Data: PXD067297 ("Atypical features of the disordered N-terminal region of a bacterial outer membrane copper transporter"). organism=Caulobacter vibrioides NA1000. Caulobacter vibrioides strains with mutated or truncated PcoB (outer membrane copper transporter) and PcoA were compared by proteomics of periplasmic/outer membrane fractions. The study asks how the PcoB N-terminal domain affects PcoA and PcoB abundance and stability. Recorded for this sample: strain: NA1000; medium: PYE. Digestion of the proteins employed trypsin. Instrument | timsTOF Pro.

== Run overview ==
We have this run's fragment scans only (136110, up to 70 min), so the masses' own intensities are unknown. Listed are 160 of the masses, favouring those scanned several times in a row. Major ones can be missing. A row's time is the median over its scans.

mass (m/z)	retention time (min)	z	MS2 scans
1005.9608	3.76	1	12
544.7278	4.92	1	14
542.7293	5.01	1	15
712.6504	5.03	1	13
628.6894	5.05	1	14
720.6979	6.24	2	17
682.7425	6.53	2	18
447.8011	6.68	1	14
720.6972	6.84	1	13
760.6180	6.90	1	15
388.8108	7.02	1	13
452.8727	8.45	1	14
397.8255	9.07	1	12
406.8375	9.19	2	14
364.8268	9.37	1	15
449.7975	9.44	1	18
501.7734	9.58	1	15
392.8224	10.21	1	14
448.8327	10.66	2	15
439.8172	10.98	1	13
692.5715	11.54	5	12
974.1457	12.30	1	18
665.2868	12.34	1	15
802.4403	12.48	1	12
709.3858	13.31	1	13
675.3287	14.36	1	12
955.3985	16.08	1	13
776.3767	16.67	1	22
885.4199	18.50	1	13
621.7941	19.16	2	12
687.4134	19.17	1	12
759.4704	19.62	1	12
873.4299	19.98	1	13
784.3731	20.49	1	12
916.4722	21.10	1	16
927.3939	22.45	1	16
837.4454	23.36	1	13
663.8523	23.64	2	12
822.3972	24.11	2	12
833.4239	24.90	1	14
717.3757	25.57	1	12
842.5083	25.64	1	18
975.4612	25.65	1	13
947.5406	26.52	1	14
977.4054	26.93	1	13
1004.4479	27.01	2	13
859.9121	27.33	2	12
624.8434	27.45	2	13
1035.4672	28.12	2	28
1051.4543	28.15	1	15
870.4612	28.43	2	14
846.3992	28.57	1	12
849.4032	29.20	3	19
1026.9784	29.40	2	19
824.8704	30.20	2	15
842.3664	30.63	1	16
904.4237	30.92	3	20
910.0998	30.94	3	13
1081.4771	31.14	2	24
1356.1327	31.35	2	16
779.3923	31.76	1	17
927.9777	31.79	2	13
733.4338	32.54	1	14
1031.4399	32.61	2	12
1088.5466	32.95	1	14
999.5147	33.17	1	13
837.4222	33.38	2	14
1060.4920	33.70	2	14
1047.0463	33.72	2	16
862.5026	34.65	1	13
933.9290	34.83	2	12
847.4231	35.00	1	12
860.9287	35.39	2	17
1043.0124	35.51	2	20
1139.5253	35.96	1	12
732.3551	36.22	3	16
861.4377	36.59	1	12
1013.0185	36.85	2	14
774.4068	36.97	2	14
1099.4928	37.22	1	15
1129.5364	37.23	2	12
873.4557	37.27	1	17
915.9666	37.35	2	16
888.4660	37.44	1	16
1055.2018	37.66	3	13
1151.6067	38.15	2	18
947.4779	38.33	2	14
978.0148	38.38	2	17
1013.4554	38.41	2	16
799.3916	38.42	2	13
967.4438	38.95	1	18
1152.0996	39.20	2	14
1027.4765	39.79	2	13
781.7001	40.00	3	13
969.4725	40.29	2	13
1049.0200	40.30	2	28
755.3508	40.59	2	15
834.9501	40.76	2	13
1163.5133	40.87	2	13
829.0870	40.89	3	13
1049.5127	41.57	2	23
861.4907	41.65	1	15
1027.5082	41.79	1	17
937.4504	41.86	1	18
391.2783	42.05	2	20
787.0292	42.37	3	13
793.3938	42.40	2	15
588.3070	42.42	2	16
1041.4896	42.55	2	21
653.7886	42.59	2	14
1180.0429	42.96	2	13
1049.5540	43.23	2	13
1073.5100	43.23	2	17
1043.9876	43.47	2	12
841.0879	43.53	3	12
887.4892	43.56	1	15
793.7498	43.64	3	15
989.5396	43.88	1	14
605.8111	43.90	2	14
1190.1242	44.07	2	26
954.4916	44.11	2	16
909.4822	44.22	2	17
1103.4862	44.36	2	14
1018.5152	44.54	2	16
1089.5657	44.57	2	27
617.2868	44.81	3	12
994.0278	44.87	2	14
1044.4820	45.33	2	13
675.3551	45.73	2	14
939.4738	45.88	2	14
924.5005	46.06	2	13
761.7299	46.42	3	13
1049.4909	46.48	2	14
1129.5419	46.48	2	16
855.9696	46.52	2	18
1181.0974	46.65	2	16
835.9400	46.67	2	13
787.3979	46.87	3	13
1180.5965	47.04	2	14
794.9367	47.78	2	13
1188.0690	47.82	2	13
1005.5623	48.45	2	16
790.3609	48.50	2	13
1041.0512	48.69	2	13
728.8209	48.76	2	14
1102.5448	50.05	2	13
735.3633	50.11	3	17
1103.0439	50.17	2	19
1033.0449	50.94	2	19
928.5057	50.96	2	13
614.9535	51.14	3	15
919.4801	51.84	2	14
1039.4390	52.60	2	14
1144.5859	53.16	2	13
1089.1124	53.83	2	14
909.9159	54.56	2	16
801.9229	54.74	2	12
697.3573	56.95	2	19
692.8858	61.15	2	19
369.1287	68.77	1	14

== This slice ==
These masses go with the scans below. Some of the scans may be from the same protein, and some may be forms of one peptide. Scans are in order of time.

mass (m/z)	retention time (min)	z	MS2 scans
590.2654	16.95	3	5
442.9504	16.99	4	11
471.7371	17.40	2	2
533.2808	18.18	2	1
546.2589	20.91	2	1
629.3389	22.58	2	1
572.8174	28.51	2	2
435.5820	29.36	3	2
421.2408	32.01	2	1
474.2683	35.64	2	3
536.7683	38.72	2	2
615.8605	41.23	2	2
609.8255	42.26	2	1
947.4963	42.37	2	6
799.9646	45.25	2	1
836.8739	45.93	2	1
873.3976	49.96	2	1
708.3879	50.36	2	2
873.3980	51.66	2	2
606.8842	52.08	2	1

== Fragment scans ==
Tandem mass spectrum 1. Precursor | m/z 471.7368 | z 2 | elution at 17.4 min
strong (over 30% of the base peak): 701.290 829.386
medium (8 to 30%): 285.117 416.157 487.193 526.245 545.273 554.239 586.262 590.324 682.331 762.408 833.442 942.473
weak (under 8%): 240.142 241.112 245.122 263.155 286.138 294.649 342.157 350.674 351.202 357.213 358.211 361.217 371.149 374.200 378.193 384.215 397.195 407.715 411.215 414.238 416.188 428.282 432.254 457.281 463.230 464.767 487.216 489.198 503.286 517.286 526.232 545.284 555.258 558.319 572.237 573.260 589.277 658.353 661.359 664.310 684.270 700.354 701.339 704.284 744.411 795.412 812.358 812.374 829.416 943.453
Best match: LKDVAMHE - secure, 99%
Protein: 2'-deoxycytidine 5'-triphosphate deaminase (CCNA_02320, A0A0H3C8S3)
Interpreted peaks: y2 +HE 285.117; y3 +M 416.157; y4 +A 487.193; y5 +V 586.262; y6 +D 701.290; y7 +K 829.386; b3 +LKD 357.213; b6 +VAM 658.353; b7 +H 795.412; y7-NH3 812.358; DVA internal 286.138

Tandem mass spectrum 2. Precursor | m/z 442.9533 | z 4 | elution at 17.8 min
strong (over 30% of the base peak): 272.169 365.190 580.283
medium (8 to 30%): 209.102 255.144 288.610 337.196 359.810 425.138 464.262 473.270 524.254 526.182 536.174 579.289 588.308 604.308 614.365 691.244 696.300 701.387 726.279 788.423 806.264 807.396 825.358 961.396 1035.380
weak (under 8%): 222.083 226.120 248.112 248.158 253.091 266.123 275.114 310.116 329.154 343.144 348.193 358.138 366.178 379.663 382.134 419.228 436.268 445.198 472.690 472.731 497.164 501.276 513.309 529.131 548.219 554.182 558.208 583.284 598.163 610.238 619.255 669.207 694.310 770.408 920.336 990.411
Best match: HAGVVDLDHEDGHDPR - secure, 99%
Protein: 2'-deoxycytidine 5'-triphosphate deaminase (CCNA_02320, A0A0H3C8S3)
Interpreted peaks: y2 +PR 272.169; y4 +HD 524.254; y6 +DG 696.300; y9^3 +DHE 359.810; b2 +HA 209.102; b3 +G 266.123; b4 +V 365.190; b5 +V 464.262; b6 +D 579.289; b8 +LD 807.396; b9^2 +H 472.731; y2-NH3 255.144; b3-H2O 248.112; a4 337.196; DHE internal 382.134; DGHD internal 425.138

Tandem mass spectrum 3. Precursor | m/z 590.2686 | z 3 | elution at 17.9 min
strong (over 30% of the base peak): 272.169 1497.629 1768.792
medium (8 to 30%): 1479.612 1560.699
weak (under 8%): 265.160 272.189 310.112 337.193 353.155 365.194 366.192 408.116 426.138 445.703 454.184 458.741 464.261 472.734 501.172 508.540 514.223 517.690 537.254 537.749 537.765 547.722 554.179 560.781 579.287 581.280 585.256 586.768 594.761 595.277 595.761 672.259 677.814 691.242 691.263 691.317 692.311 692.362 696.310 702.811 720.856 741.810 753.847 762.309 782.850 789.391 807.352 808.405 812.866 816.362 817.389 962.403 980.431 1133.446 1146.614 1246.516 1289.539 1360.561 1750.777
Same neutral mass as scan 2, at another charge and at about the same time. Shared peaks include scan 2's b4, b5, b6, b9^2, y2 and y6.
Best match: HAGVVDLDHEDGHDPR - secure, 99%
Protein: 2'-deoxycytidine 5'-triphosphate deaminase (CCNA_02320, A0A0H3C8S3)
Interpreted peaks: y2 +PR 272.169; y5 +GHD 581.280; y6 +D 696.310; y8 +HE 962.403; y10^2 +LD 595.761; y12^2 +VD 702.811; y14 +GV 1560.699; y15^2 +A 816.362; b4 365.194; b5 +V 464.261; b6 +D 579.287; b7 +L 692.362; b9^2 +DH 472.734; b10^2 +E 537.254; b11^2 +D 594.761; b14 +GHD 1497.629; y7-H2O 807.352; y10-H2O^2 586.768; b8-H2O 789.391; b14-H2O 1479.612; precursor 1768.792; DGH internal 310.112

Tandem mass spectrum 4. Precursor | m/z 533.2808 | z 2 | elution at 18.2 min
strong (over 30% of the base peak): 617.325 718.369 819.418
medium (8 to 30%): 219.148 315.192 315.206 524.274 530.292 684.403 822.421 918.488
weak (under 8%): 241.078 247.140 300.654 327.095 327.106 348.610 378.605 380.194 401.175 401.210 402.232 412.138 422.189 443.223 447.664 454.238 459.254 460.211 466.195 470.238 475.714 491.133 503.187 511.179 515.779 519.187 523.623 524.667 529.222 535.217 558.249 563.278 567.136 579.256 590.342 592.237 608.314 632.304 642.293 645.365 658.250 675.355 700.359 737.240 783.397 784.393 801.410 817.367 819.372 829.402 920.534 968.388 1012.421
Best match: FVTTSAGSPAK - secure, 99%
Protein: 2-nitropropane dioxygenase family protein (CCNA_01641, A0A0H3C7X3)
Interpreted peaks: y3 +PAK 315.206; y4 +S 402.232; y5 +G 459.254; y6 +A 530.292; y7 +S 617.325; y8 +T 718.369; y9 +T 819.418; y10 +V 918.488; b2 +FV 247.140; y7-NH3^2 300.654; y8-H2O 700.359; y9-H2O 801.410; y9-H2O^2 401.210; a2 219.148; precursor-H2O^2 524.274

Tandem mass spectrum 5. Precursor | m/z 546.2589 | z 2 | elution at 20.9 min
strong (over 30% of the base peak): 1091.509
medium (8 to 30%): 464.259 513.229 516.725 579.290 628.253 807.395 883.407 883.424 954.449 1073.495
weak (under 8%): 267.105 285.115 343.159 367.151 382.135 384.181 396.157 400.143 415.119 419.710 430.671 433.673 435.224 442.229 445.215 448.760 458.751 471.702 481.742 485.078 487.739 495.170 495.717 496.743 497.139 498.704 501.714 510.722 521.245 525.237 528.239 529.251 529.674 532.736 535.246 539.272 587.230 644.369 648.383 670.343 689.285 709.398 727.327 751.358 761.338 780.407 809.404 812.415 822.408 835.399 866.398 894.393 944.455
Compared with scan 3, the neutral mass is about 677.28 Da lighter. Shared peaks include scan 3's b5 and b6. Moved by the same mass: scan 3's y8 to 285.115 (y2 here), y14 to 883.407 (y8 here).
Best match: HAGVVDLDHE - secure, 99%
Protein: 2'-deoxycytidine 5'-triphosphate deaminase (CCNA_02320, A0A0H3C8S3)
Interpreted peaks: y2 +HE 285.115; y3 +D 400.143; y4 +L 513.229; y5 +D 628.253; y6 +V 727.327; y8 +GV 883.407; y9 +A 954.449; b5 464.259; b6 +D 579.290; b8 +LD 807.395; b9 +H 944.455; y2-H2O 267.105; y3-H2O 382.135; precursor 1091.509

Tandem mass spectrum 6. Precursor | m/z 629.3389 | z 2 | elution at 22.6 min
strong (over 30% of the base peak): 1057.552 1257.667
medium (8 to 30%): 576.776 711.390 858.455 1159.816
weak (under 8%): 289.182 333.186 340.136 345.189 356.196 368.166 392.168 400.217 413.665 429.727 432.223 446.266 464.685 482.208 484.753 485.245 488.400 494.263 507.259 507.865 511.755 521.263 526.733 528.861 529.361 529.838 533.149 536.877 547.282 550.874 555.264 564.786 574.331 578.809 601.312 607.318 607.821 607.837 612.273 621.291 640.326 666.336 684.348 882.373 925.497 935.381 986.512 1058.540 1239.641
Best match: TVAQFHQITGR - secure, 99%
Protein: 2-nitropropane dioxygenase family protein (CCNA_01641, A0A0H3C7X3)
Interpreted peaks: y3 +TGR 333.186; y4 +I 446.266; y5 +Q 574.331; y6 +H 711.390; y6^2 356.196; y7 +F 858.455; y7^2 429.727; y8 +Q 986.512; y9 +A 1057.552; y10^2 +V 578.809; b4 400.217; b5 +F 547.282; b6 +H 684.348; b8 +QI 925.497; y8-H2O^2 484.753; y8-NH3^2 485.245; b6-H2O 666.336; precursor 1257.667

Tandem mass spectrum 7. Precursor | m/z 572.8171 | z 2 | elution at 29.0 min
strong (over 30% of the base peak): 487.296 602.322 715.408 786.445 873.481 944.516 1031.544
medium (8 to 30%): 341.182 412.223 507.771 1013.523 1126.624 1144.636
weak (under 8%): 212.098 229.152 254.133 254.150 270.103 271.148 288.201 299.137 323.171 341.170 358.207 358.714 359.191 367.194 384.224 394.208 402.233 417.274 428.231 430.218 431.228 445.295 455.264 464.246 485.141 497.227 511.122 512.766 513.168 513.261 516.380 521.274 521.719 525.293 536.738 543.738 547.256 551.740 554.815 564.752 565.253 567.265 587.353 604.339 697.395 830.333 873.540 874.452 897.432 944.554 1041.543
Best match: LSASAIDAQLR - secure, 99%
Protein: Polysaccharide deacetylase cpaM (cpaM, A0A0H3CCI5)
Interpreted peaks: y2 +LR 288.201; y4 +AQ 487.296; y5 +D 602.322; y6 +I 715.408; y6^2 358.207; y7 +A 786.445; y8 +S 873.481; y9 +A 944.516; y10 +S 1031.544; b4 359.191; y6-H2O 697.395; y8-H2O^2 428.231; y9-NH3^2 464.246; y10-H2O 1013.523; b3-H2O 254.150; b4-H2O 341.182; b5-H2O 412.223

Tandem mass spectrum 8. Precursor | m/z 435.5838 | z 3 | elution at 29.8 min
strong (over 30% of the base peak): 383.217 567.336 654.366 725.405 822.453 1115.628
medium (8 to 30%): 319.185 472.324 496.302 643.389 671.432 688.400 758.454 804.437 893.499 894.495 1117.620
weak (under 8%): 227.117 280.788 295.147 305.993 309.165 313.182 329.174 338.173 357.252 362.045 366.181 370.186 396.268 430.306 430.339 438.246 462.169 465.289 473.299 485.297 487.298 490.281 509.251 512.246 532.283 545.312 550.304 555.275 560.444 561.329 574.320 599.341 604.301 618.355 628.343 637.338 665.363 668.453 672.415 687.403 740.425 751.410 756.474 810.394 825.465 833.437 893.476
Best match: GIQLAPASALAHR - secure, 99%
Protein: Polysaccharide deacetylase cpaM (cpaM, A0A0H3CCI5)
Interpreted peaks: y3 +AHR 383.217; y4 +L 496.302; y5 +A 567.336; y6 +S 654.366; y7 +A 725.405; y8 +P 822.453; y9 +A 893.499; y2-NH3 295.147; y3-NH3 366.181; y5-NH3 550.304; y6-NH3 637.338; y8-H2O 804.437; y9-H2O^2 438.246; y11-NH3 1117.620; b5-H2O 465.289

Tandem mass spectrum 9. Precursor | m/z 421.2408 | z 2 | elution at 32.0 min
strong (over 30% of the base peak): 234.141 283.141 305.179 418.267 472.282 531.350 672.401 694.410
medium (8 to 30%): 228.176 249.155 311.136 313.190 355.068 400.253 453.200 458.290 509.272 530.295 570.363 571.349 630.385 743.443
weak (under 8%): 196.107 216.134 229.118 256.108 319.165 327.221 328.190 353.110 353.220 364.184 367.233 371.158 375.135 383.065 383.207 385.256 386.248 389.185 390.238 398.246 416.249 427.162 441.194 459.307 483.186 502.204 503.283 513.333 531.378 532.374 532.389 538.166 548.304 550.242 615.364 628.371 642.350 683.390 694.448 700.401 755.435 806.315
Best match: FYILASK - secure, 99%
Protein: 2'-deoxycytidine 5'-triphosphate deaminase (CCNA_02320, A0A0H3C8S3)
Interpreted peaks: y2 +SK 234.141; y3 +A 305.179; y4 +L 418.267; y5 +I 531.350; y6 +Y 694.410; b2 +FY 311.136; y2-H2O 216.134; y4-H2O 400.253; y5-H2O 513.333; a2 283.141; YIL internal 390.238

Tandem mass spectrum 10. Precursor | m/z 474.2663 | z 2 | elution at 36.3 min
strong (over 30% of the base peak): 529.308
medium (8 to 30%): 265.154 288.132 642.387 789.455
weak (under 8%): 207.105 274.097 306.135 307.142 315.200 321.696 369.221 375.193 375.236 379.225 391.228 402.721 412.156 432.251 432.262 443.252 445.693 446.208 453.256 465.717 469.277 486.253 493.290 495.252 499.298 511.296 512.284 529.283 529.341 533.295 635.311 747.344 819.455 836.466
Best match: ASFLPGLSR - secure, 99%
Protein: 2'-deoxycytidine 5'-triphosphate deaminase (CCNA_02320, A0A0H3C8S3)
Interpreted peaks: y3 +LSR 375.236; y4 +G 432.262; y5 +P 529.308; y5^2 265.154; y6 +L 642.387; y6^2 321.696; y7 +F 789.455; y5-H2O 511.296; y5-NH3 512.284; b3-H2O 288.132

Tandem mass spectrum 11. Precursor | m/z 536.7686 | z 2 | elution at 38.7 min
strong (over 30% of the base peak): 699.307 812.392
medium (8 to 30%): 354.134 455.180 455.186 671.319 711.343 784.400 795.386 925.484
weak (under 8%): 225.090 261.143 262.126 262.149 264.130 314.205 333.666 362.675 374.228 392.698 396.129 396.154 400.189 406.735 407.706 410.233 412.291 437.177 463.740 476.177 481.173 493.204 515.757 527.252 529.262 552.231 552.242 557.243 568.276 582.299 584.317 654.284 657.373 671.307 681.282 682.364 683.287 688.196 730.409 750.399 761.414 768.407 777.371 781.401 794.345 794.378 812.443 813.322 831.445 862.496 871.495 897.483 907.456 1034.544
Best match: SHETPFLLE - secure, 99%
Protein: 2'-deoxycytidine 5'-triphosphate deaminase (CCNA_02320, A0A0H3C8S3)
Interpreted peaks: y2 +LE 261.143; y3 +L 374.228; b3 +SHE 354.134; b4 +T 455.186; b5 +P 552.242; b6 +F 699.307; b7 +L 812.392; b8 +L 925.484; b4-H2O 437.177; b7-H2O 794.378; b8-H2O 907.456; a7 784.400; a8 897.483

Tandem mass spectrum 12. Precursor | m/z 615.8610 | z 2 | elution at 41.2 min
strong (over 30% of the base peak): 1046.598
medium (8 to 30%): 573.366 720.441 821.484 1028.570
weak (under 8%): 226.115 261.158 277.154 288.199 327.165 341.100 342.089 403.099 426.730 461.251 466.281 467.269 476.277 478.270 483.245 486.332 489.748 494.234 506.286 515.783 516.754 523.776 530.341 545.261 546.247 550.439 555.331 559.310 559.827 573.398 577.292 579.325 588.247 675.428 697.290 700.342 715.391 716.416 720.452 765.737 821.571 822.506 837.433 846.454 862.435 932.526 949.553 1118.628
Best match: IAPQTFSVLVR - secure, 99%
Protein: 2'-deoxycytidine 5'-triphosphate deaminase (CCNA_02320, A0A0H3C8S3)
Interpreted peaks: y4 486.332; y5 +S 573.366; y6 +F 720.441; y7 +T 821.484; y8 +Q 949.553; y9 +P 1046.598; y8-NH3 932.526; y8-H2O^2 466.281; y9-H2O 1028.570; PQT internal 327.165

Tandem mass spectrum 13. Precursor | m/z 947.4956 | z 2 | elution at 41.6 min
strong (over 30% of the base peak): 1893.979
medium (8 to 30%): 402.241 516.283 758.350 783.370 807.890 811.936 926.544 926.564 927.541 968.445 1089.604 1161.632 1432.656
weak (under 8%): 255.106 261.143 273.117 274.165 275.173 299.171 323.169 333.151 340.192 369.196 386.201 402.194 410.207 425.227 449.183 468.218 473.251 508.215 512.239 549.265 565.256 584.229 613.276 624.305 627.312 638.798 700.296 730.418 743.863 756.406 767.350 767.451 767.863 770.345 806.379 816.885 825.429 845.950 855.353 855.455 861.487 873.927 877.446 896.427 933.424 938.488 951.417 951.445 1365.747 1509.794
Best match: GQSLGSGFAYPVTINQVR - probable, 90%
Protein: Polysaccharide deacetylase cpaM (cpaM, A0A0H3CCI5)
Interpreted peaks: y3 +QVR 402.241; y4 +N 516.283; y6 +TI 730.418; y8 +PV 926.544; y9 +Y 1089.604; b3 +GQS 273.117; b4 +L 386.201; b10 968.445; y16-H2O^2 845.950; b3-H2O 255.106; b6-H2O 512.239; b10-NH3 951.417; precursor-H2O^2 938.488; precursor 1893.979

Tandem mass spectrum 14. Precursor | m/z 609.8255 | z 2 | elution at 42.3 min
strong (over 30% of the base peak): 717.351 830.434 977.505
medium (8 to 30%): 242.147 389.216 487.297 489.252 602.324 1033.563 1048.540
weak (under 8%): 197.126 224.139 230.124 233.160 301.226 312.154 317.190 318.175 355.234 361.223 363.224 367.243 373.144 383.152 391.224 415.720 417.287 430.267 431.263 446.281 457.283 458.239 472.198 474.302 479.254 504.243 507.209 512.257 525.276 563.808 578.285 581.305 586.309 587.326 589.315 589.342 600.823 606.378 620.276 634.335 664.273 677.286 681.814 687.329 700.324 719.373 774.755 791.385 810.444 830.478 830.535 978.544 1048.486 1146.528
Best match: GLAFIDDGLAAR - secure, 99%
Protein: Polysaccharide deacetylase cpaM (cpaM, A0A0H3CCI5)
Interpreted peaks: y3 +AAR 317.190; y5 +GL 487.297; y6 +D 602.324; y7 +D 717.351; y8 +I 830.434; y8^2 415.720; y9 +F 977.505; y9^2 489.252; y10 +A 1048.540; b3 +GLA 242.147; b4 +F 389.216; y7-NH3 700.324; b3-H2O 224.139; a4 361.223; precursor-H2O^2 600.823

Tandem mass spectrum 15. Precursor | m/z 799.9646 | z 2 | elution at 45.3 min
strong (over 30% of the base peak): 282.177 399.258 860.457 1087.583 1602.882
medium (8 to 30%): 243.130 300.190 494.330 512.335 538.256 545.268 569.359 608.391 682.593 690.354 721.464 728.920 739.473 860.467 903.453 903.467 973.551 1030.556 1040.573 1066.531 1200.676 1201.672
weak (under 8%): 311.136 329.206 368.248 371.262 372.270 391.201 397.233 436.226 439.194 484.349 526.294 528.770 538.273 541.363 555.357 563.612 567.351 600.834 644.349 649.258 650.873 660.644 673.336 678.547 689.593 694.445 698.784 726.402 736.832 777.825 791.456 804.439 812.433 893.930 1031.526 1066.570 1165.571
Best match: VSIVIGGLGLNAQTTR - probable, 90%
Protein: Polysaccharide deacetylase cpaM (cpaM, A0A0H3CCI5)
Interpreted peaks: y6 690.354; y8 +GL 860.457; y9 +L 973.551; y10 +G 1030.556; y11 +G 1087.583; y12 +I 1200.676; y12^2 600.834; b3 +VSI 300.190; b4 +V 399.258; b5 +I 512.335; b6 +G 569.359; b8 +GL 739.473; y6-NH3 673.336; b3-H2O 282.177; b5-H2O 494.330; b8-H2O 721.464; a4 371.262; a5 484.349; precursor-NH3^2 791.456; y12 13C 1201.672

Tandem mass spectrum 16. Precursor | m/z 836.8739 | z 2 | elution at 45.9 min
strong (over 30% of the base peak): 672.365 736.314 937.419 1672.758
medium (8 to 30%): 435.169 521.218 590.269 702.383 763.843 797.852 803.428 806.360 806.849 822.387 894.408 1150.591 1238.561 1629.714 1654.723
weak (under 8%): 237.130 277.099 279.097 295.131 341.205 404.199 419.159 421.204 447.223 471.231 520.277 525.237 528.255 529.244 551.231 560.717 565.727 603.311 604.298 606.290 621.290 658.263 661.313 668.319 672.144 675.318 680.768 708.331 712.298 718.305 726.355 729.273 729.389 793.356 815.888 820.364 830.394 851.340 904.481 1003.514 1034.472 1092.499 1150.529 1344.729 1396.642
Best match: VHYAGFFDPGFGTEE - probable, 90%
Protein: 2'-deoxycytidine 5'-triphosphate deaminase (CCNA_02320, A0A0H3C8S3)
Interpreted peaks: y2 +EE 277.099; y4 +GT 435.169; y7 +PGF 736.314; y8 +D 851.340; b2 +VH 237.130; b4 +YA 471.231; b5 +G 528.255; b6 +F 675.318; b7 +F 822.387; b8 +D 937.419; b9 +P 1034.472; b11 +GF 1238.561; b13 +GT 1396.642; y7-H2O 718.305

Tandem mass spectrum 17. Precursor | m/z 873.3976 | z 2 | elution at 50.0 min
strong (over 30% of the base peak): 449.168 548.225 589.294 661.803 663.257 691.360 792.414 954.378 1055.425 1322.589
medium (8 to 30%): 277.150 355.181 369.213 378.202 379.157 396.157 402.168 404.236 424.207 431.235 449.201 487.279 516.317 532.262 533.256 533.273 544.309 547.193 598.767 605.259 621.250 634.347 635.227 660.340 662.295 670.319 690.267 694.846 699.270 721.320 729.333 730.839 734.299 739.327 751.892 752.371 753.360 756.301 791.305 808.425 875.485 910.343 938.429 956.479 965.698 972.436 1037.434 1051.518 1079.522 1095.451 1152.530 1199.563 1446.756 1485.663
Best match: AFDDVDAGYTGPLYIE - secure, 99%
Protein: 2'-deoxycytidine 5'-triphosphate deaminase (CCNA_02320, A0A0H3C8S3)
Interpreted peaks: y3 +YIE 424.207; y5 +PL 634.347; y6 +G 691.360; y7 +T 792.414; b4 449.168; b5 +V 548.225; b6 +D 663.257; b7 +A 734.299; b8 +G 791.305; b9 +Y 954.378; b10 +T 1055.425; b13 +GPL 1322.589; b14 +Y 1485.663; b10-H2O 1037.434; TGPL internal 369.213

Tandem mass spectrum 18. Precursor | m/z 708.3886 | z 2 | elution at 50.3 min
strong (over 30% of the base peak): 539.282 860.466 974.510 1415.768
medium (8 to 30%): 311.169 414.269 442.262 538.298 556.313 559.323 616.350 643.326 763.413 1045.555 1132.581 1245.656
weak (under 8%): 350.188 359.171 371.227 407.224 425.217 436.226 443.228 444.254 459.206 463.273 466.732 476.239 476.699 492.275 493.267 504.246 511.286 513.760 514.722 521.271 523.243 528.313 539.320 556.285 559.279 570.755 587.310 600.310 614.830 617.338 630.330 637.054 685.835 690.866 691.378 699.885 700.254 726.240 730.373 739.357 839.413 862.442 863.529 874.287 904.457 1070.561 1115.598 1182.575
Best match: LGLSANPFGPIMAK - secure, 99%
Protein: Polysaccharide deacetylase cpaM (cpaM, A0A0H3CCI5)
Interpreted peaks: y5 559.323; y6 +G 616.350; y7 +F 763.413; y8 +P 860.466; y9 +N 974.510; y10 +A 1045.555; y11 +S 1132.581; y12 +L 1245.656; b4 371.227; b5 +A 442.262; b6 +N 556.313; y12-NH3^2 614.830; y13-NH3^2 643.326; b6-H2O 538.298; b6-NH3 539.282; a5 414.269; a6 528.313; precursor-NH3^2 699.885; precursor 1415.768; NPF internal 359.171

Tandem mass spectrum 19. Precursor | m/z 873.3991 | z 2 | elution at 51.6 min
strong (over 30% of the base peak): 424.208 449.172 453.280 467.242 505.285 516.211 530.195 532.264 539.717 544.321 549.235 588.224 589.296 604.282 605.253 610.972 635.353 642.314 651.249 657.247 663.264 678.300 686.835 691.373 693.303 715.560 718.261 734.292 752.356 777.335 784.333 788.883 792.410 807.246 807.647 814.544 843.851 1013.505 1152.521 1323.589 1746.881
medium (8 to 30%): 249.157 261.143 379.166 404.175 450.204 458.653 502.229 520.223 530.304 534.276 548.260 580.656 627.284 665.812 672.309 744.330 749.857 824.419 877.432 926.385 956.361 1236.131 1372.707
Same precursor as scan 17, but 2 min later. Shared peaks include that scan's b4, b6, b7, y3, y6 and y7.
Best match: AFDDVDAGYTGPLYIE - probable, 90%
Protein: 2'-deoxycytidine 5'-triphosphate deaminase (CCNA_02320, A0A0H3C8S3)
Interpreted peaks: y2 +IE 261.143; y3 +Y 424.208; y6 +GPL 691.373; y7 +T 792.410; b4 449.172; b6 +VD 663.264; b7 +A 734.292

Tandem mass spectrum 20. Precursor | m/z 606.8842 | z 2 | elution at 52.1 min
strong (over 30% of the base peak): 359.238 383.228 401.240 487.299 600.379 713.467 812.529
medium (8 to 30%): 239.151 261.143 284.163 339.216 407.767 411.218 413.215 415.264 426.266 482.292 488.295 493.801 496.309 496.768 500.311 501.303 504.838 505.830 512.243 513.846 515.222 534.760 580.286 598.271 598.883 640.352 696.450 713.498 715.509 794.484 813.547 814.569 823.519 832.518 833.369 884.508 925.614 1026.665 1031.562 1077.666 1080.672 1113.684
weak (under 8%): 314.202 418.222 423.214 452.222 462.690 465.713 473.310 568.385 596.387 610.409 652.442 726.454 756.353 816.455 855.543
Best match: VSTLVLLQAIR - secure, 99%
Protein: 2-nitropropane dioxygenase family protein (CCNA_01641, A0A0H3C7X3)
Interpreted peaks: y3 +AIR 359.238; y4 +Q 487.299; y5 +L 600.379; y6 +L 713.467; y7 +V 812.529; y8 +L 925.614; y9 +T 1026.665; y9^2 513.846; y10 +S 1113.684; b4 401.240; b5 +V 500.311; y6-NH3 696.450; y9-H2O^2 504.838; b4-H2O 383.228; b5-H2O 482.292

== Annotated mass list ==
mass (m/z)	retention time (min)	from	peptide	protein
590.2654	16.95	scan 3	HAGVVDLDHEDGHDPR	2'-deoxycytidine 5'-triphosphate deaminase (A0A0H3C8S3)
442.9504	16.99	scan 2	HAGVVDLDHEDGHDPR	2'-deoxycytidine 5'-triphosphate deaminase (A0A0H3C8S3)
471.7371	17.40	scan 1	LKDVAMHE	2'-deoxycytidine 5'-triphosphate deaminase (A0A0H3C8S3)
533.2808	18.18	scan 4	FVTTSAGSPAK	2-nitropropane dioxygenase family protein (A0A0H3C7X3)
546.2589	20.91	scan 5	HAGVVDLDHE	2'-deoxycytidine 5'-triphosphate deaminase (A0A0H3C8S3)
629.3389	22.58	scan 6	TVAQFHQITGR	2-nitropropane dioxygenase family protein (A0A0H3C7X3)
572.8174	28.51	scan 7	LSASAIDAQLR	cpaM
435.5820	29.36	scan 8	GIQLAPASALAHR	cpaM
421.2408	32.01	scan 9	FYILASK	2'-deoxycytidine 5'-triphosphate deaminase (A0A0H3C8S3)
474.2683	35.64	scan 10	ASFLPGLSR	2'-deoxycytidine 5'-triphosphate deaminase (A0A0H3C8S3)
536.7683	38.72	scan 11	SHETPFLLE	2'-deoxycytidine 5'-triphosphate deaminase (A0A0H3C8S3)
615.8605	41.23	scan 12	IAPQTFSVLVR	2'-deoxycytidine 5'-triphosphate deaminase (A0A0H3C8S3)
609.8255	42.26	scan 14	GLAFIDDGLAAR	cpaM
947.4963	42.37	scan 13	GQSLGSGFAYPVTINQVR	cpaM
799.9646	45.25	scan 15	VSIVIGGLGLNAQTTR	cpaM
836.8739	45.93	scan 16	VHYAGFFDPGFGTEE	2'-deoxycytidine 5'-triphosphate deaminase (A0A0H3C8S3)
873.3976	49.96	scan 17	AFDDVDAGYTGPLYIE	2'-deoxycytidine 5'-triphosphate deaminase (A0A0H3C8S3)
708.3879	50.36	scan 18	LGLSANPFGPIMAK	cpaM
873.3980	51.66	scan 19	AFDDVDAGYTGPLYIE	2'-deoxycytidine 5'-triphosphate deaminase (A0A0H3C8S3)
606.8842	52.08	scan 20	VSTLVLLQAIR	2-nitropropane dioxygenase family protein (A0A0H3C7X3)

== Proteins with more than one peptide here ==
- Scans 1, 2, 3, 5, 9, 10, 11, 12, 16, 17 and 19: 9 peptides of 2'-deoxycytidine 5'-triphosphate deaminase (CCNA_02320, A0A0H3C8S3). These scans cover residues 53-61, 67-74, 129-155, 196-211, 231-237, 262-276 and 290-298 of its 341 residues.
- Scans 4, 6 and 20: 3 peptides of 2-nitropropane dioxygenase family protein (CCNA_01641, A0A0H3C7X3). These scans cover residues 90-100, 149-159 and 291-301 of its 311 residues.
- Scans 7, 8, 13, 14, 15 and 18: 6 peptides of Polysaccharide deacetylase cpaM (cpaM, A0A0H3CCI5). These scans cover residues 103-116, 183-198, 306-317, 335-345, 355-372 and 382-394 of its 394 residues.